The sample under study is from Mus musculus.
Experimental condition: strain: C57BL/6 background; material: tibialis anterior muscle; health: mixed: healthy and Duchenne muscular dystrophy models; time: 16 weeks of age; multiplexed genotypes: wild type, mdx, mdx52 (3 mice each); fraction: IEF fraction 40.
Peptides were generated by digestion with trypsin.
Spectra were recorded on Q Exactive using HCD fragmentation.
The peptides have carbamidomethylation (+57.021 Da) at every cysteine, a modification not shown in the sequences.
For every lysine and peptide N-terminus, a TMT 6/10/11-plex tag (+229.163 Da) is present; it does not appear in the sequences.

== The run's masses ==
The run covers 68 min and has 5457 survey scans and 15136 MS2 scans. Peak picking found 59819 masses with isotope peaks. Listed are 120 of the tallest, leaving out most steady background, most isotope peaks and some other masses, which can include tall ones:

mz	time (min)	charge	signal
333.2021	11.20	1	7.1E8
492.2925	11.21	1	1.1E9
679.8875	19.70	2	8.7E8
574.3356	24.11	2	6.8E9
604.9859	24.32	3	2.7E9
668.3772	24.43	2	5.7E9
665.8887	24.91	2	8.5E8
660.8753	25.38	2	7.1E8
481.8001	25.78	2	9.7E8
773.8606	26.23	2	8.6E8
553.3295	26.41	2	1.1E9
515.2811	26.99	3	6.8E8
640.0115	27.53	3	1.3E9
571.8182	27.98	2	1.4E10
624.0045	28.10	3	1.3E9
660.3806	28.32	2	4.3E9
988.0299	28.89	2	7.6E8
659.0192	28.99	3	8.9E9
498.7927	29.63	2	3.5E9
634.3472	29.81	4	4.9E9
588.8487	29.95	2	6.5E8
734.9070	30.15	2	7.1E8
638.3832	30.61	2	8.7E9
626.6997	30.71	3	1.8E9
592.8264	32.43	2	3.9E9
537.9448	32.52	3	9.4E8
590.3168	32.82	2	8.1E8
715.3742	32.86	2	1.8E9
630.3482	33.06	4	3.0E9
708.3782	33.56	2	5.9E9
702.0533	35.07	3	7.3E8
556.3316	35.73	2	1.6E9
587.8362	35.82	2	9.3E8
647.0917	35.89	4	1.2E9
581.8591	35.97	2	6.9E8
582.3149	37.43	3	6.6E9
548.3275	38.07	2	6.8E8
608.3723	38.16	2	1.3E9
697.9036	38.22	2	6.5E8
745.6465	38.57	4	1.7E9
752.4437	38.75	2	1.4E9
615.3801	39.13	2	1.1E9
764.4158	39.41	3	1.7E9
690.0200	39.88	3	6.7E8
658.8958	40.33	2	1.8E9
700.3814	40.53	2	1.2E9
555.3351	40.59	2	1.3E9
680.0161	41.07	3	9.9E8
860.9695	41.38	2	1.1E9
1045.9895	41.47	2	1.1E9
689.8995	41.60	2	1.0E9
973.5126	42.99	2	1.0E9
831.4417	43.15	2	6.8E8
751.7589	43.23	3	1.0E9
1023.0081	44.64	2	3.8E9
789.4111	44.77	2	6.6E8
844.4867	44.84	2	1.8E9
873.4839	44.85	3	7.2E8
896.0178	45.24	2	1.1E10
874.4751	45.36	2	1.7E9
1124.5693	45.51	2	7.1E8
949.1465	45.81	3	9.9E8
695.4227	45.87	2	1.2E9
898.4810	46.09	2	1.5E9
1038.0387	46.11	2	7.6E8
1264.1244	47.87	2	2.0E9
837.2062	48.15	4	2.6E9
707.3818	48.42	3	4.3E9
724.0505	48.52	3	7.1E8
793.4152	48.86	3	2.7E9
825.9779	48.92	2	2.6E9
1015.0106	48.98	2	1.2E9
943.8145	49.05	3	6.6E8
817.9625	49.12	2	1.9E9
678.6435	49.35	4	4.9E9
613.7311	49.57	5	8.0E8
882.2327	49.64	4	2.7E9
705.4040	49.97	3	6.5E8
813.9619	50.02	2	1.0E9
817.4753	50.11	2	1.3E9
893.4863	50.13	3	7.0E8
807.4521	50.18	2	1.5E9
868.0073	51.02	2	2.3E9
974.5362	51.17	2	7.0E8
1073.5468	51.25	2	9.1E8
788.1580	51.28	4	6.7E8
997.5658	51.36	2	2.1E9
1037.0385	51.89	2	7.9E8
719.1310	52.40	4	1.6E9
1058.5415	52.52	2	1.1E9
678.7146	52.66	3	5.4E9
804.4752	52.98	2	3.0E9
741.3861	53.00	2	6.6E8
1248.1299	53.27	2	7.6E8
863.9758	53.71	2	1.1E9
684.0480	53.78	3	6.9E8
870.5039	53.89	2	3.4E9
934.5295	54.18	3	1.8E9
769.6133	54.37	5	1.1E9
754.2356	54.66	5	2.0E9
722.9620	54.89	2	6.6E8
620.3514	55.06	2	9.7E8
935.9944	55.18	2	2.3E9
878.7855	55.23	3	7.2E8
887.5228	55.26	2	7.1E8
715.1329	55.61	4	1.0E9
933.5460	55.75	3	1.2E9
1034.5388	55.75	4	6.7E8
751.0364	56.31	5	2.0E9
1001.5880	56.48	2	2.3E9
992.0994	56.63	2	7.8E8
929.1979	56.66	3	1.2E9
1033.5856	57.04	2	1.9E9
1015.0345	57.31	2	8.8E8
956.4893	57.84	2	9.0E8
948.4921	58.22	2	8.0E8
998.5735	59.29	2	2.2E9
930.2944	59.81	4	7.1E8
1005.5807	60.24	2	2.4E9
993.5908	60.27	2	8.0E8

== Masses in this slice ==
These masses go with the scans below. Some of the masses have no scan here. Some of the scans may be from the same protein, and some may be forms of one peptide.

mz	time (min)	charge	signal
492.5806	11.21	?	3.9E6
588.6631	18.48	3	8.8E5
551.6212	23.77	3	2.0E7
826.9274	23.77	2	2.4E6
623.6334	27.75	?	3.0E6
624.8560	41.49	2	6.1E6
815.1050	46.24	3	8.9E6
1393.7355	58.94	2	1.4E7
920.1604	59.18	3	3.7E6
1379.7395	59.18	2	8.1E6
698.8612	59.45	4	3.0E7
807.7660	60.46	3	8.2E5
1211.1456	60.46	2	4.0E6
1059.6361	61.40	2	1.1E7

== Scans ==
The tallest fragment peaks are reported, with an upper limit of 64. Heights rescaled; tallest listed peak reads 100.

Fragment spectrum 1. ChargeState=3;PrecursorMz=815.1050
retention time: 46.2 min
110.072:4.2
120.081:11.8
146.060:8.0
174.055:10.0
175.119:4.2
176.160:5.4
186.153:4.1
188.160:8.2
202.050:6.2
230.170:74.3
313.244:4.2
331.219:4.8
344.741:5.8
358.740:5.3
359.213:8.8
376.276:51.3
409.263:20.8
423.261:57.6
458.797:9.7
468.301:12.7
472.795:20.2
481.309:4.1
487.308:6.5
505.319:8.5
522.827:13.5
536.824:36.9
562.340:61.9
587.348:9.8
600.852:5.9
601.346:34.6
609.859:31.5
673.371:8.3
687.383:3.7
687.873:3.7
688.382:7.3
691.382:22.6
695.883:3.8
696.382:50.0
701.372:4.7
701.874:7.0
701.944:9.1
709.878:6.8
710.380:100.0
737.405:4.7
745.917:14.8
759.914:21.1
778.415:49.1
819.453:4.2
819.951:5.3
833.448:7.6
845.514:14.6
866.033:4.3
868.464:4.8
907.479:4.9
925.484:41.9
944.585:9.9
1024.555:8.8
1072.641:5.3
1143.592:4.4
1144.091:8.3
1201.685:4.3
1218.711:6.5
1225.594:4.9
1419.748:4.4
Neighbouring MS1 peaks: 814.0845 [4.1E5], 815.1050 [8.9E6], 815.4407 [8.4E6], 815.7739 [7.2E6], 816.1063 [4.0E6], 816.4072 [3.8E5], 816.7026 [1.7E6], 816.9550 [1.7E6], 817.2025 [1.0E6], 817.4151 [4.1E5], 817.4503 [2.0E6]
Marked peaks: y(1)+ at 376.276 | y(2)+ at 505.319 | y(3)+ at 562.340 | y(4)+ at 691.382 | y(5)+ at 778.415 | y(6)+ at 925.484 | y(7)+ at 1024.555 | b(1)+ at 359.213 | b(2)++ at 358.740 | b(3)+ at 845.514 | b(3)++ at 423.261 | b(4)+ at 944.585 | b(4)++ at 472.795 | b(5)+ at 1072.641 | b(5)++ at 536.824 | b(6)+ at 1201.685 | b(6)++ at 601.346 | b(7)+ at 1419.748 | b(7)++ at 710.380 | b(8)++ at 759.914 | b(9)++ at 833.448 | y(2)-H2O+ at 487.308 | y(4)-H2O+ at 673.371 | y(6)-H2O+ at 907.479 | y(8)-NH3+ at 1225.594 | b(7)-H2O++ at 701.372 | a(1)+ at 331.219 | imm(F) at 120.081 | whole tag at 230.170 | b(7)-H2O++ iso1 at 701.874
Match: EKEVQEW[Dioxidation]VFSEGEK
How sure: fairly high, 90%
From: Cardiomyopathy-associated protein 5 (Cmya5, E9QLJ0)

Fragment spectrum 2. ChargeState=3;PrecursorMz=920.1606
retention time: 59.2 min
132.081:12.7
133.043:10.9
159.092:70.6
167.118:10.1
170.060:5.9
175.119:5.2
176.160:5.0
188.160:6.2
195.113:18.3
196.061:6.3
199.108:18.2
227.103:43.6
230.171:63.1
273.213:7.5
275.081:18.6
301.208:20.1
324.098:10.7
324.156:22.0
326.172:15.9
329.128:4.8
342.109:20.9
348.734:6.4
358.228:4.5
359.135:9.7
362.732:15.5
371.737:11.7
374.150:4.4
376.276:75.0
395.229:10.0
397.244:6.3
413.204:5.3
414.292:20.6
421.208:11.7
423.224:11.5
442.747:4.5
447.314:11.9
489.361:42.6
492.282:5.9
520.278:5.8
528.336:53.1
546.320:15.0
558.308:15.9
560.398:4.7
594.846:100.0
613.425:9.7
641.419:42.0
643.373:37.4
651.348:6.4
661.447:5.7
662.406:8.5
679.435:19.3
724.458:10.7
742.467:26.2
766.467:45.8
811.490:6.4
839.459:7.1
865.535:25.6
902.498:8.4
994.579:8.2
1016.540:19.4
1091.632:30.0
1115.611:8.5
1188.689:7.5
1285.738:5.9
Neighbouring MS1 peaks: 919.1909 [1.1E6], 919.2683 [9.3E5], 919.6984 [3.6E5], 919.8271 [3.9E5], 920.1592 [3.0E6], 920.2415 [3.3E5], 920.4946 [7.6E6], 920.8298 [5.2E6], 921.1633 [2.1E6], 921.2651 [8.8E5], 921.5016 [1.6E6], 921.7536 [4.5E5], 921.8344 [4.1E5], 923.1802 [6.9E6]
Marked peaks: y(1)+ at 376.276 | y(2)+ at 489.361 | y(3)+ at 679.435 | y(4)+ at 766.467 | y(5)+ at 865.535 | y(6)+ at 994.579 | y(7)+ at 1091.632 | y(7)++ at 546.320 | y(8)+ at 1188.689 | y(8)++ at 594.846 | y(9)+ at 1285.738 | y(9)++ at 643.373 | b(1)+ at 301.208 | b(2)+ at 414.292 | b(3)+ at 528.336 | b(4)+ at 641.419 | b(5)+ at 742.467 | b(6)+ at 902.498 | b(7)+ at 1016.540 | b(8)+ at 1115.611 | y(3)-NH3+ at 662.406 | b(5)-H2O+ at 724.458 | a(1)+ at 273.213 | a(4)+ at 613.425 | int PP-CO at 167.118 | int PP at 195.113 | int PE-CO at 199.108 | int PE at 227.103 | int CN at 275.081 | int PPE at 324.156 | int PEV at 326.172 | int WGD at 359.135 | int CNV at 374.150 | int PEVS at 413.204 | int PPPE at 421.208 | int PPEV at 423.224 | int PPPEV at 520.278 | imm(C(cam)) at 133.043 | imm(W) at 159.092 | whole tag at 230.171
Match: ALNLTCNVWGDPPPEVSW[Trp->Kynurenin]LK
How sure: fairly high, 90%
From: Myomesin-1 (Myom1, Q62234)

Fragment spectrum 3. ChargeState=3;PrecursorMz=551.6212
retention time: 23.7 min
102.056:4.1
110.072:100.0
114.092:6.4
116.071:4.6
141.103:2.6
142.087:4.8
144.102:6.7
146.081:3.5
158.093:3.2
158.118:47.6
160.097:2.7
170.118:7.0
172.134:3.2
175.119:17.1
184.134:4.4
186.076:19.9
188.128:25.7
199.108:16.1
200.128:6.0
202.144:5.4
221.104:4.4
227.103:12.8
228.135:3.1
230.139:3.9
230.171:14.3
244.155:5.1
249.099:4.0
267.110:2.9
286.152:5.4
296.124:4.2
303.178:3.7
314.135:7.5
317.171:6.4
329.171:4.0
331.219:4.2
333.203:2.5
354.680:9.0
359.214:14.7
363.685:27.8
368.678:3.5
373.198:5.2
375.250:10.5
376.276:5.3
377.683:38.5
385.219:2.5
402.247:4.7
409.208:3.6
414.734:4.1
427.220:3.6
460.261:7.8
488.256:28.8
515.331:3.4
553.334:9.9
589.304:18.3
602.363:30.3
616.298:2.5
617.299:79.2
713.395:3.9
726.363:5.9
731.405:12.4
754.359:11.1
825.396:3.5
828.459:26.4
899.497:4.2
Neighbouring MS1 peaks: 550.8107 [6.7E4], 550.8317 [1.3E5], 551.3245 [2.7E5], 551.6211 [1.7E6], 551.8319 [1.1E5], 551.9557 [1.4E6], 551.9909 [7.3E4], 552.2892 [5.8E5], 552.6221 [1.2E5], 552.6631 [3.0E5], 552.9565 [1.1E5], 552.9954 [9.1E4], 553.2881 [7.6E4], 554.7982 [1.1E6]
Marked peaks: y(1)+ at 175.119 | y(2)+ at 303.178 | y(3)+ at 402.247 | y(4)+ at 515.331 | y(5)+ at 602.363 | y(6)+ at 731.405 | y(7)+ at 828.459 | y(7)++ at 414.734 | y(8)+ at 899.497 | b(1)+ at 359.214 | b(2)+ at 488.256 | b(3)+ at 617.299 | b(4)+ at 754.359 | b(4)++ at 377.683 | b(5)+ at 825.396 | y(1)-NH3+ at 158.093 | y(2)-NH3+ at 286.152 | y(3)-NH3+ at 385.219 | y(6)-H2O+ at 713.395 | b(4)-H2O++ at 368.678 | a(1)+ at 331.219 | a(2)+ at 460.261 | a(3)+ at 589.304 | a(4)+ at 726.363 | int PE-CO at 199.108 | int PE at 227.103 | int VQ at 228.135 | int EH-H2O at 249.099 | int EH at 267.110 | int PES-H2O at 296.124 | int PES at 314.135 | int PESI at 427.220 | imm(E) at 102.056 | imm(H) at 110.072 | whole tag at 230.171
Match: EEEHAPESIVQR
How sure: high, 99%
From: Cardiomyopathy-associated protein 5 (Cmya5, E9QLJ0)

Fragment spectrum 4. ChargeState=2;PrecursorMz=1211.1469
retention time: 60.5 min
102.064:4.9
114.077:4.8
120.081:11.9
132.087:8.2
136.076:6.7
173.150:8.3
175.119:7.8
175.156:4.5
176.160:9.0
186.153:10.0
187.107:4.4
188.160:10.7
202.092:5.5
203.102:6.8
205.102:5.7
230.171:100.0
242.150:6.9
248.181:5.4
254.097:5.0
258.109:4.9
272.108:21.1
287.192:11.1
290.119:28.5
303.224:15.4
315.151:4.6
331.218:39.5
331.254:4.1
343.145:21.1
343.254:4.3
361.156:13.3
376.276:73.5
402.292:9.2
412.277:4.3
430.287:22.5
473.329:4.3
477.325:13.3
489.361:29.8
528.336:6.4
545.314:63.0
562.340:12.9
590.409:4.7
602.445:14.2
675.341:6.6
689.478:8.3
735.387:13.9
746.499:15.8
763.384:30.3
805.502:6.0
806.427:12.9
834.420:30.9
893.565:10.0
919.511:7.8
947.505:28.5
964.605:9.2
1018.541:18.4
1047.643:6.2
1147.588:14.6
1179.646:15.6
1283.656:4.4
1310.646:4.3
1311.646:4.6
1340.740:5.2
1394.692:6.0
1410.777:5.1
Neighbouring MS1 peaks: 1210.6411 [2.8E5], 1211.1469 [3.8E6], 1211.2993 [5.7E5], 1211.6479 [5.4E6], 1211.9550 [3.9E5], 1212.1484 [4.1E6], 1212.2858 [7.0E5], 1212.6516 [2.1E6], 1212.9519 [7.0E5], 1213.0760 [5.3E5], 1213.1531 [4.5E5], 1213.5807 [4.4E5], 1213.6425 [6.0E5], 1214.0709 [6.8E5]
Marked peaks: y(1)+ at 376.276 | y(2)+ at 489.361 | y(3)+ at 602.445 | y(4)+ at 689.478 | y(5)+ at 746.499 | y(6)+ at 893.565 | y(7)+ at 964.605 | b(1)+ at 331.218 | b(2)+ at 430.287 | b(3)+ at 545.314 | b(4)+ at 763.384 | b(5)+ at 834.420 | b(6)+ at 947.505 | b(7)+ at 1018.541 | b(8)+ at 1147.588 | b(9)+ at 1310.646 | y(8)-CH4SO+ at 1047.643 | y(11)-CH4SO+ at 1410.777 | b(2)-H2O+ at 412.277 | a(1)+ at 303.224 | a(2)+ at 402.292 | a(4)+ at 735.387 | a(5)+ at 806.427 | a(6)+ at 919.511 | imm(F) at 120.081 | imm(Y) at 136.076 | whole tag at 230.171 | b(9)+ iso1 at 1311.646
Match: TVDW[Dioxidation]ALAEYM[Oxidation]AFGSLLK
How sure: fairly high, 90%
From: 2-oxoglutarate dehydrogenase complex component E1 (Ogdh, Q60597)

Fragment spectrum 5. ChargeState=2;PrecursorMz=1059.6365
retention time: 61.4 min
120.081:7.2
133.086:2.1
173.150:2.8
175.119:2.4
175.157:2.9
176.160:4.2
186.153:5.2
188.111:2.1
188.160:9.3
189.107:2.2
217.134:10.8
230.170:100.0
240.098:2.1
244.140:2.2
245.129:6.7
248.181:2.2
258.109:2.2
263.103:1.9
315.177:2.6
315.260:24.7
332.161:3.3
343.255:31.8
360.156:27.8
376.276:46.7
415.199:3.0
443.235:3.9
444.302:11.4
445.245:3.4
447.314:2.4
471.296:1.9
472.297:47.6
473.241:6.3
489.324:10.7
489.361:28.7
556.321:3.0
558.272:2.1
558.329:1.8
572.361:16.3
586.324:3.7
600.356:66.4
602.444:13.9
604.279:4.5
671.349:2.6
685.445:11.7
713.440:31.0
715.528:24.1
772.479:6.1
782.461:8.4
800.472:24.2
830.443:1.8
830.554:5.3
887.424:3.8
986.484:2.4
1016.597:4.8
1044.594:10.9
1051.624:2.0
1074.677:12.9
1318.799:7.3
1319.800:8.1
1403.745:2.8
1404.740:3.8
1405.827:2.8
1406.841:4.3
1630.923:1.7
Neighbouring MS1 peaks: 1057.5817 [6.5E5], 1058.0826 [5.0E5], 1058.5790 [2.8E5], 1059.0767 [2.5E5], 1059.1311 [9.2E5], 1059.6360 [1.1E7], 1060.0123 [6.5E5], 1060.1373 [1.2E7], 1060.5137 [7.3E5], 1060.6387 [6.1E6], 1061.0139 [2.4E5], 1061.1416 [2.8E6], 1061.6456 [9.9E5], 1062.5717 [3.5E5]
Marked peaks: y(1)+ at 376.276 | y(2)+ at 489.361 | y(3)+ at 602.444 | y(4)+ at 715.528 | y(5)+ at 830.554 | y(7)+ at 1074.677 | y(9)+ at 1318.799 | y(10)+ at 1405.827 | b(1)+ at 343.255 | b(2)+ at 472.297 | b(3)+ at 600.356 | b(4)+ at 713.440 | b(5)+ at 800.472 | b(7)+ at 1044.594 | b(10)+ at 1403.745 | b(5)-H2O+ at 782.461 | a(1)+ at 315.260 | a(2)+ at 444.302 | a(3)+ at 572.361 | a(4)+ at 685.445 | a(5)+ at 772.479 | a(7)+ at 1016.597 | int PF-CO at 217.134 | int EQ-H2O at 240.098 | int PF at 245.129 | int EQ at 258.109 | int FD at 263.103 | int SPF at 332.161 | int PFD at 360.156 | int LSPF at 445.245 | int PFDL at 473.241 | int PFDLL at 586.324 | int PFPFD at 604.279 | imm(F) at 120.081 | whole tag at 230.170 | y(9)+ iso1 at 1319.800 | b(10)+ iso1 at 1404.740 | y(10)+ iso1 at 1406.841
Match: IEQLSPFPFDLLLK
How sure: high, 99%
From: 2-oxoglutarate dehydrogenase complex component E1 (Ogdh, Q60597)

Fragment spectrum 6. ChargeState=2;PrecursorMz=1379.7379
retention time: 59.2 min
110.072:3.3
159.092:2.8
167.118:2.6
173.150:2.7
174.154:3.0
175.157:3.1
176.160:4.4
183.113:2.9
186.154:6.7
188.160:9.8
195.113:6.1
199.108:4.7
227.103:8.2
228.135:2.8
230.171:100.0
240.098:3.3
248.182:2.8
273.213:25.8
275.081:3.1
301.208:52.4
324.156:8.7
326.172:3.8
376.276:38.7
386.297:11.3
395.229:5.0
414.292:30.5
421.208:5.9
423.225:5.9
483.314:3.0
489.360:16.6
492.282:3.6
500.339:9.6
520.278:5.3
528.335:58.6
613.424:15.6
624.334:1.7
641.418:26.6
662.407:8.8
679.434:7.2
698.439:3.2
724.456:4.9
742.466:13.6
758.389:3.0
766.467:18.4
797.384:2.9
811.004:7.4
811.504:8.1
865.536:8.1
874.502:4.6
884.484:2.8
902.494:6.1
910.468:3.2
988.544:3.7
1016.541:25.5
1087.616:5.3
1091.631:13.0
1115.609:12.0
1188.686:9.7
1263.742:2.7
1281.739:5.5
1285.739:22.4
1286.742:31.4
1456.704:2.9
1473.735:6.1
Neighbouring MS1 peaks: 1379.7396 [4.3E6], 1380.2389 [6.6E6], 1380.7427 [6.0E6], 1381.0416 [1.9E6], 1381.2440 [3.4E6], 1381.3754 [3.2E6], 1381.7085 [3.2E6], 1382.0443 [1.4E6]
The same neutral mass as scan 2, in a different charge state and at about the same time. The peaks in common include scan 2's y(1)+, y(2)+, y(3)+, y(4)+, y(5)+, y(7)+, y(8)+ and y(9)+.
Marked peaks: y(1)+ at 376.276 | y(2)+ at 489.360 | y(3)+ at 679.434 | y(4)+ at 766.467 | y(5)+ at 865.536 | y(7)+ at 1091.631 | y(8)+ at 1188.686 | y(9)+ at 1285.739 | b(1)+ at 301.208 | b(2)+ at 414.292 | b(3)+ at 528.335 | b(4)+ at 641.418 | b(5)+ at 742.466 | b(6)+ at 902.494 | b(7)+ at 1016.541 | b(8)+ at 1115.609 | b(11)+ at 1473.735 | y(3)-NH3+ at 662.407 | b(5)-H2O+ at 724.456 | b(6)-H2O+ at 884.484 | b(11)-NH3+ at 1456.704 | a(1)+ at 273.213 | a(2)+ at 386.297 | a(3)+ at 500.339 | a(4)+ at 613.424 | a(6)+ at 874.502 | a(7)+ at 988.544 | a(8)+ at 1087.616 | int PP-CO at 167.118 | int PP at 195.113 | int PE-CO at 199.108 | int PE at 227.103 | int LN at 228.135 | int CN at 275.081 | int PPE at 324.156 | int PEV at 326.172 | int PPPE at 421.208 | int PPEV at 423.225 | int PPPEV at 520.278 | imm(W) at 159.092 | whole tag at 230.171 | y(9)+ iso1 at 1286.742
Match: ALNLTCNVWGDPPPEVSW[Trp->Kynurenin]LK
How sure: fairly high, 90%
From: Myomesin-1 (Myom1, Q62234)

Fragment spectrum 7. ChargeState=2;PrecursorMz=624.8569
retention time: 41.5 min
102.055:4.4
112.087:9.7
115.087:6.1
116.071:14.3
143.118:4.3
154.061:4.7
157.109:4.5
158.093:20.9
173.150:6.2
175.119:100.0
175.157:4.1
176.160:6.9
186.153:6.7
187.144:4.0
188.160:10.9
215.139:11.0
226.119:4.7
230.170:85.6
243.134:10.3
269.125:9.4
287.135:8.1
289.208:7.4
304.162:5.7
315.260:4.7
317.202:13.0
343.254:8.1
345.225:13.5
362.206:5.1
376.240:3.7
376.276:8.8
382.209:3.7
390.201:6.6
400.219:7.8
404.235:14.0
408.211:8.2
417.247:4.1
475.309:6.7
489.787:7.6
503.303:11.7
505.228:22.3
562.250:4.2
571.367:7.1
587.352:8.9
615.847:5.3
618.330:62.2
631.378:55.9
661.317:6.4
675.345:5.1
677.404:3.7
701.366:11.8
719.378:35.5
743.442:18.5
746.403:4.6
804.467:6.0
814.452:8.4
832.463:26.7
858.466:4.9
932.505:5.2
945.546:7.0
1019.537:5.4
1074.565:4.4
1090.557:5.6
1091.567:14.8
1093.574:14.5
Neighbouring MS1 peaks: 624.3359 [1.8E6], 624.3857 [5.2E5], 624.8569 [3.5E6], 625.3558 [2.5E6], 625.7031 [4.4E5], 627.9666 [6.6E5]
Marked peaks: y(1)+ at 175.119 | y(2)+ at 304.162 | y(3)+ at 417.247 | y(5)+ at 631.378 | y(6)+ at 746.403 | y(8)+ at 932.505 | b(1)+ at 317.202 | b(2)+ at 404.235 | b(3)+ at 503.303 | b(4)+ at 618.330 | b(5)+ at 719.378 | b(6)+ at 832.463 | b(7)+ at 945.546 | y(1)-H2O+ at 157.109 | y(1)-NH3+ at 158.093 | y(2)-NH3+ at 287.135 | y(3)-NH3+ at 400.219 | b(5)-H2O+ at 701.366 | b(6)-H2O+ at 814.452 | a(1)+ at 289.208 | a(2)+ at 376.240 | a(3)+ at 475.309 | a(6)+ at 804.467 | prec-H2O++ at 615.847 | int TL-CO at 187.144 | int TL at 215.139 | int LE at 243.134 | imm(E) at 102.055 | imm(R-NH3) at 112.087 | whole tag at 230.170
Match: SSVDTLLER
How sure: high, 99%
From: Hexosaminidase D (Hexd, Q3U4H6)

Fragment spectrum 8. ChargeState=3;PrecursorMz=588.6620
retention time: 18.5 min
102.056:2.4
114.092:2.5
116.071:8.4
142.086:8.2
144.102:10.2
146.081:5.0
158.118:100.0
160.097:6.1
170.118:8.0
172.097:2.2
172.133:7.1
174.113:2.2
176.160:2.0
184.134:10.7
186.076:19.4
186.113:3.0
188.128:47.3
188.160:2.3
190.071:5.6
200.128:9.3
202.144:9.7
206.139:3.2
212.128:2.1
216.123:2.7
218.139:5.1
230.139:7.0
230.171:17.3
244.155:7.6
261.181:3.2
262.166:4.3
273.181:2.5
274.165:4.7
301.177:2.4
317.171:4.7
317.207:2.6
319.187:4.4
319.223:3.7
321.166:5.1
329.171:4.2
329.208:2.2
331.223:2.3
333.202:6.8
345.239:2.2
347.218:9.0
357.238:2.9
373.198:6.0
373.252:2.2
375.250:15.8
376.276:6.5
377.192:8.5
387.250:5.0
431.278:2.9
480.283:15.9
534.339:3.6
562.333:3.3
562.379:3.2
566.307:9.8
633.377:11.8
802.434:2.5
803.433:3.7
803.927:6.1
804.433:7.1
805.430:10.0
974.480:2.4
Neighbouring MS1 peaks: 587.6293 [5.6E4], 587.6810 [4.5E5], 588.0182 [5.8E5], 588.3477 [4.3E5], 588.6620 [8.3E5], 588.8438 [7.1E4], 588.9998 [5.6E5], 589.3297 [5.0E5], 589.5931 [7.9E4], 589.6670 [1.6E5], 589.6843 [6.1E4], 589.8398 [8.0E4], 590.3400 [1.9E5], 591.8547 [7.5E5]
Marked peaks: y(1)+ at 376.276 | y(4)+ at 633.377 | y(6)+ at 805.430 | b(3)++ at 387.250 | b(5)++ at 480.283 | b(7)++ at 566.307 | y(2)-H2O++ at 244.155 | imm(E) at 102.056 | whole tag at 230.171
Match: GKEAN[Deamidated]GDAGEK
How sure: low, 45%
From: Nucleolar RNA helicase 2 (Ddx21, Q9JIK5), if the peptide is right

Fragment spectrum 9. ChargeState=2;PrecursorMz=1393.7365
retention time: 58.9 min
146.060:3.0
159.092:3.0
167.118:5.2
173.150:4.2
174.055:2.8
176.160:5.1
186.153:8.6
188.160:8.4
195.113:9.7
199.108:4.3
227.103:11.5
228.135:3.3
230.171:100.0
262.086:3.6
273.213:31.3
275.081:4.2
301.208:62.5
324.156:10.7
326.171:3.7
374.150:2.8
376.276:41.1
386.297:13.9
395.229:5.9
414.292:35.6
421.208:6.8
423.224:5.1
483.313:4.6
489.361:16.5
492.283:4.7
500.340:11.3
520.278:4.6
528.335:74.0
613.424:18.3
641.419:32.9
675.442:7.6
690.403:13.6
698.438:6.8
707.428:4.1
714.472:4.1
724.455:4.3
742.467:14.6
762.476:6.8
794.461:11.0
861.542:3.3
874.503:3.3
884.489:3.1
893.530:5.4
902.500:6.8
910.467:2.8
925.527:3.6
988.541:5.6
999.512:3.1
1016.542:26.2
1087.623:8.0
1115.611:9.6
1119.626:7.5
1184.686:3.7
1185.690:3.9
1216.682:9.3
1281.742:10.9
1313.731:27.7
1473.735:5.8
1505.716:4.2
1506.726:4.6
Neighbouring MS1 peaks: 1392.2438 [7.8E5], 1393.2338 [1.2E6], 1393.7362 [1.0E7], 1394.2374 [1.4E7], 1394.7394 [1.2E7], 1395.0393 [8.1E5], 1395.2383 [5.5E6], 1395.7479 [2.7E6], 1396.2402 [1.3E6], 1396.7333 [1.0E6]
Compared with scan 6, this peptide measures about 28.00 Da heavier. Recurring here: that scan's b(4)+, b(5)+, b(6)+, b(7)+, b(8)+, b(11)+, y(1)+ and y(2)+. Shifted by that mass: scan 6's y(3)+ to 707.428, y(4)+ to 794.461, y(5)+ to 893.530, y(7)+ to 1119.626, y(8)+ to 1216.682.
Marked peaks: y(1)+ at 376.276 | y(2)+ at 489.361 | y(3)+ at 707.428 | y(4)+ at 794.461 | y(5)+ at 893.530 | y(7)+ at 1119.626 | y(8)+ at 1216.682 | y(9)+ at 1313.731 | b(1)+ at 301.208 | b(2)+ at 414.292 | b(3)+ at 528.335 | b(4)+ at 641.419 | b(5)+ at 742.467 | b(6)+ at 902.500 | b(7)+ at 1016.542 | b(8)+ at 1115.611 | b(11)+ at 1473.735 | y(3)-NH3+ at 690.403 | b(5)-H2O+ at 724.455 | b(6)-H2O+ at 884.489 | b(7)-NH3+ at 999.512 | a(1)+ at 273.213 | a(2)+ at 386.297 | a(3)+ at 500.340 | a(4)+ at 613.424 | a(5)+ at 714.472 | a(6)+ at 874.503 | a(7)+ at 988.541 | int PP-CO at 167.118 | int PP at 195.113 | int PE-CO at 199.108 | int PE at 227.103 | int LN at 228.135 | int TC at 262.086 | int CN at 275.081 | int PPE at 324.156 | int PEV at 326.171 | int CNV at 374.150 | int PPPE at 421.208 | int PPEV at 423.224 | int PPPEV at 520.278 | imm(W) at 159.092 | whole tag at 230.171
Match: ALNLTCNVWGDPPPEVSW[Dioxidation]LK
How sure: fairly high, 90%
From: Myomesin-1 (Myom1, Q62234)

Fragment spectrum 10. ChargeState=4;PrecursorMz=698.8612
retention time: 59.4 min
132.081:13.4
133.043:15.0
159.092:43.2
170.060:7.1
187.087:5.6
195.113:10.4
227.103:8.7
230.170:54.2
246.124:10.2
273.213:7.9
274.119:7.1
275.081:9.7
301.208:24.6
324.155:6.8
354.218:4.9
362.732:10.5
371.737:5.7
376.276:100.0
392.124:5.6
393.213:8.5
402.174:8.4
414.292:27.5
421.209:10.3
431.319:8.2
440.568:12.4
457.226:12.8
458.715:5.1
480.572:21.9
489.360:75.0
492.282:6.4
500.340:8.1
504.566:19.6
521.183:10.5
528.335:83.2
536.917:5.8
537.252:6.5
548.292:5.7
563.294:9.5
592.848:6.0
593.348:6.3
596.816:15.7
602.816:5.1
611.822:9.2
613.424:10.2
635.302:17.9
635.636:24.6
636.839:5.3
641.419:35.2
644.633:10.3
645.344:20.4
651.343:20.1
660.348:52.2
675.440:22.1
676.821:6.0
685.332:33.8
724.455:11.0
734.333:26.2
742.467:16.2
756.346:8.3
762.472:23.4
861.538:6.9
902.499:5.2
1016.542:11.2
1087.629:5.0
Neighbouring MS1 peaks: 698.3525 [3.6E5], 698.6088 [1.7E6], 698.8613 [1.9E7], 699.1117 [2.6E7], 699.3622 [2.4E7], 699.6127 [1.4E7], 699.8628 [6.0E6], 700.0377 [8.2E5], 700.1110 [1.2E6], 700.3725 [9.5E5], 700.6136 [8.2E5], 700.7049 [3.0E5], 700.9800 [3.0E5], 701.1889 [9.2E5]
Relative to scan 9, the neutral mass is about 5.96 Da heavier. The peaks in common include that scan's b(2)+, b(3)+, b(4)+, b(5)+, b(6)+, b(7)+, y(1)+ and y(2)+.
Marked peaks: y(1)+ at 376.276 | y(2)+ at 489.360 | y(3)+ at 675.440 | y(4)+ at 762.472 | y(5)+ at 861.538 | y(7)++ at 563.294 | y(8)++ at 611.822 | y(9)++ at 660.348 | b(1)+ at 301.208 | b(2)+ at 414.292 | b(3)+ at 528.335 | b(4)+ at 641.419 | b(5)+ at 742.467 | b(6)+ at 902.499 | b(7)+ at 1016.542 | y(8)-H2O++ at 602.816 | y(9)-H2O++ at 651.343 | b(5)-H2O+ at 724.455 | a(1)+ at 273.213 | a(3)+ at 500.340 | a(4)+ at 613.424 | int PP at 195.113 | int SW-CO at 246.124 | int SW at 274.119 | int CN at 275.081 | imm(C(cam)) at 133.043 | imm(W) at 159.092 | whole tag at 230.170
Match: ALNLTCNVWGDPPPEVSWLK, carrying a calcium ion in place of two protons (+37.947 Da) at an undetermined site
How sure: fairly high, 90%
From: Myomesin-1 (Myom1, Q62234)

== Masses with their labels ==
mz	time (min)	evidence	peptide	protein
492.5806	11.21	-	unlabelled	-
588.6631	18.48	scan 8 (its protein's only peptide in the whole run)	GKEAN[Deamidated]GDAGEK (only a guess)	Ddx21, if the peptide is right (rests on one peptide)
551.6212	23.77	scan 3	EEEHAPESIVQR	Cmya5
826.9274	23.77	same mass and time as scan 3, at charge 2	EEEHAPESIVQR	Cmya5
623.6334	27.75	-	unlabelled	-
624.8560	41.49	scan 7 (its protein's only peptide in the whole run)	SSVDTLLER	Hexd (rests on one peptide)
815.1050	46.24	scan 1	EKEVQEW[Dioxidation]VFSEGEK	Cmya5
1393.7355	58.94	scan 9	ALNLTCNVWGDPPPEVSW[Dioxidation]LK	Myom1
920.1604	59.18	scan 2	ALNLTCNVWGDPPPEVSW[Trp->Kynurenin]LK	Myom1
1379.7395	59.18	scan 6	ALNLTCNVWGDPPPEVSW[Trp->Kynurenin]LK	Myom1
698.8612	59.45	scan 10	ALNLTCNVWGDPPPEVSWLK, carrying a calcium ion in place of two protons (+37.947 Da) at an undetermined site	Myom1
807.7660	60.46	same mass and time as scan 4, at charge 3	TVDW[Dioxidation]ALAEYM[Oxidation]AFGSLLK	Ogdh
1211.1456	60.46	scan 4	TVDW[Dioxidation]ALAEYM[Oxidation]AFGSLLK	Ogdh
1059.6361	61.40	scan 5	IEQLSPFPFDLLLK	Ogdh

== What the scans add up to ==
- Scans 1 and 3: 2 peptides of Cardiomyopathy-associated protein 5 (Cmya5, E9QLJ0). These scans cover residues 531-542 and 2258-2271 of its 3676 residues.
- Scans 4 and 5: 2 peptides of 2-oxoglutarate dehydrogenase complex component E1 (Ogdh, Q60597). These scans cover residues 650-666 and 930-943 of its 1023 residues.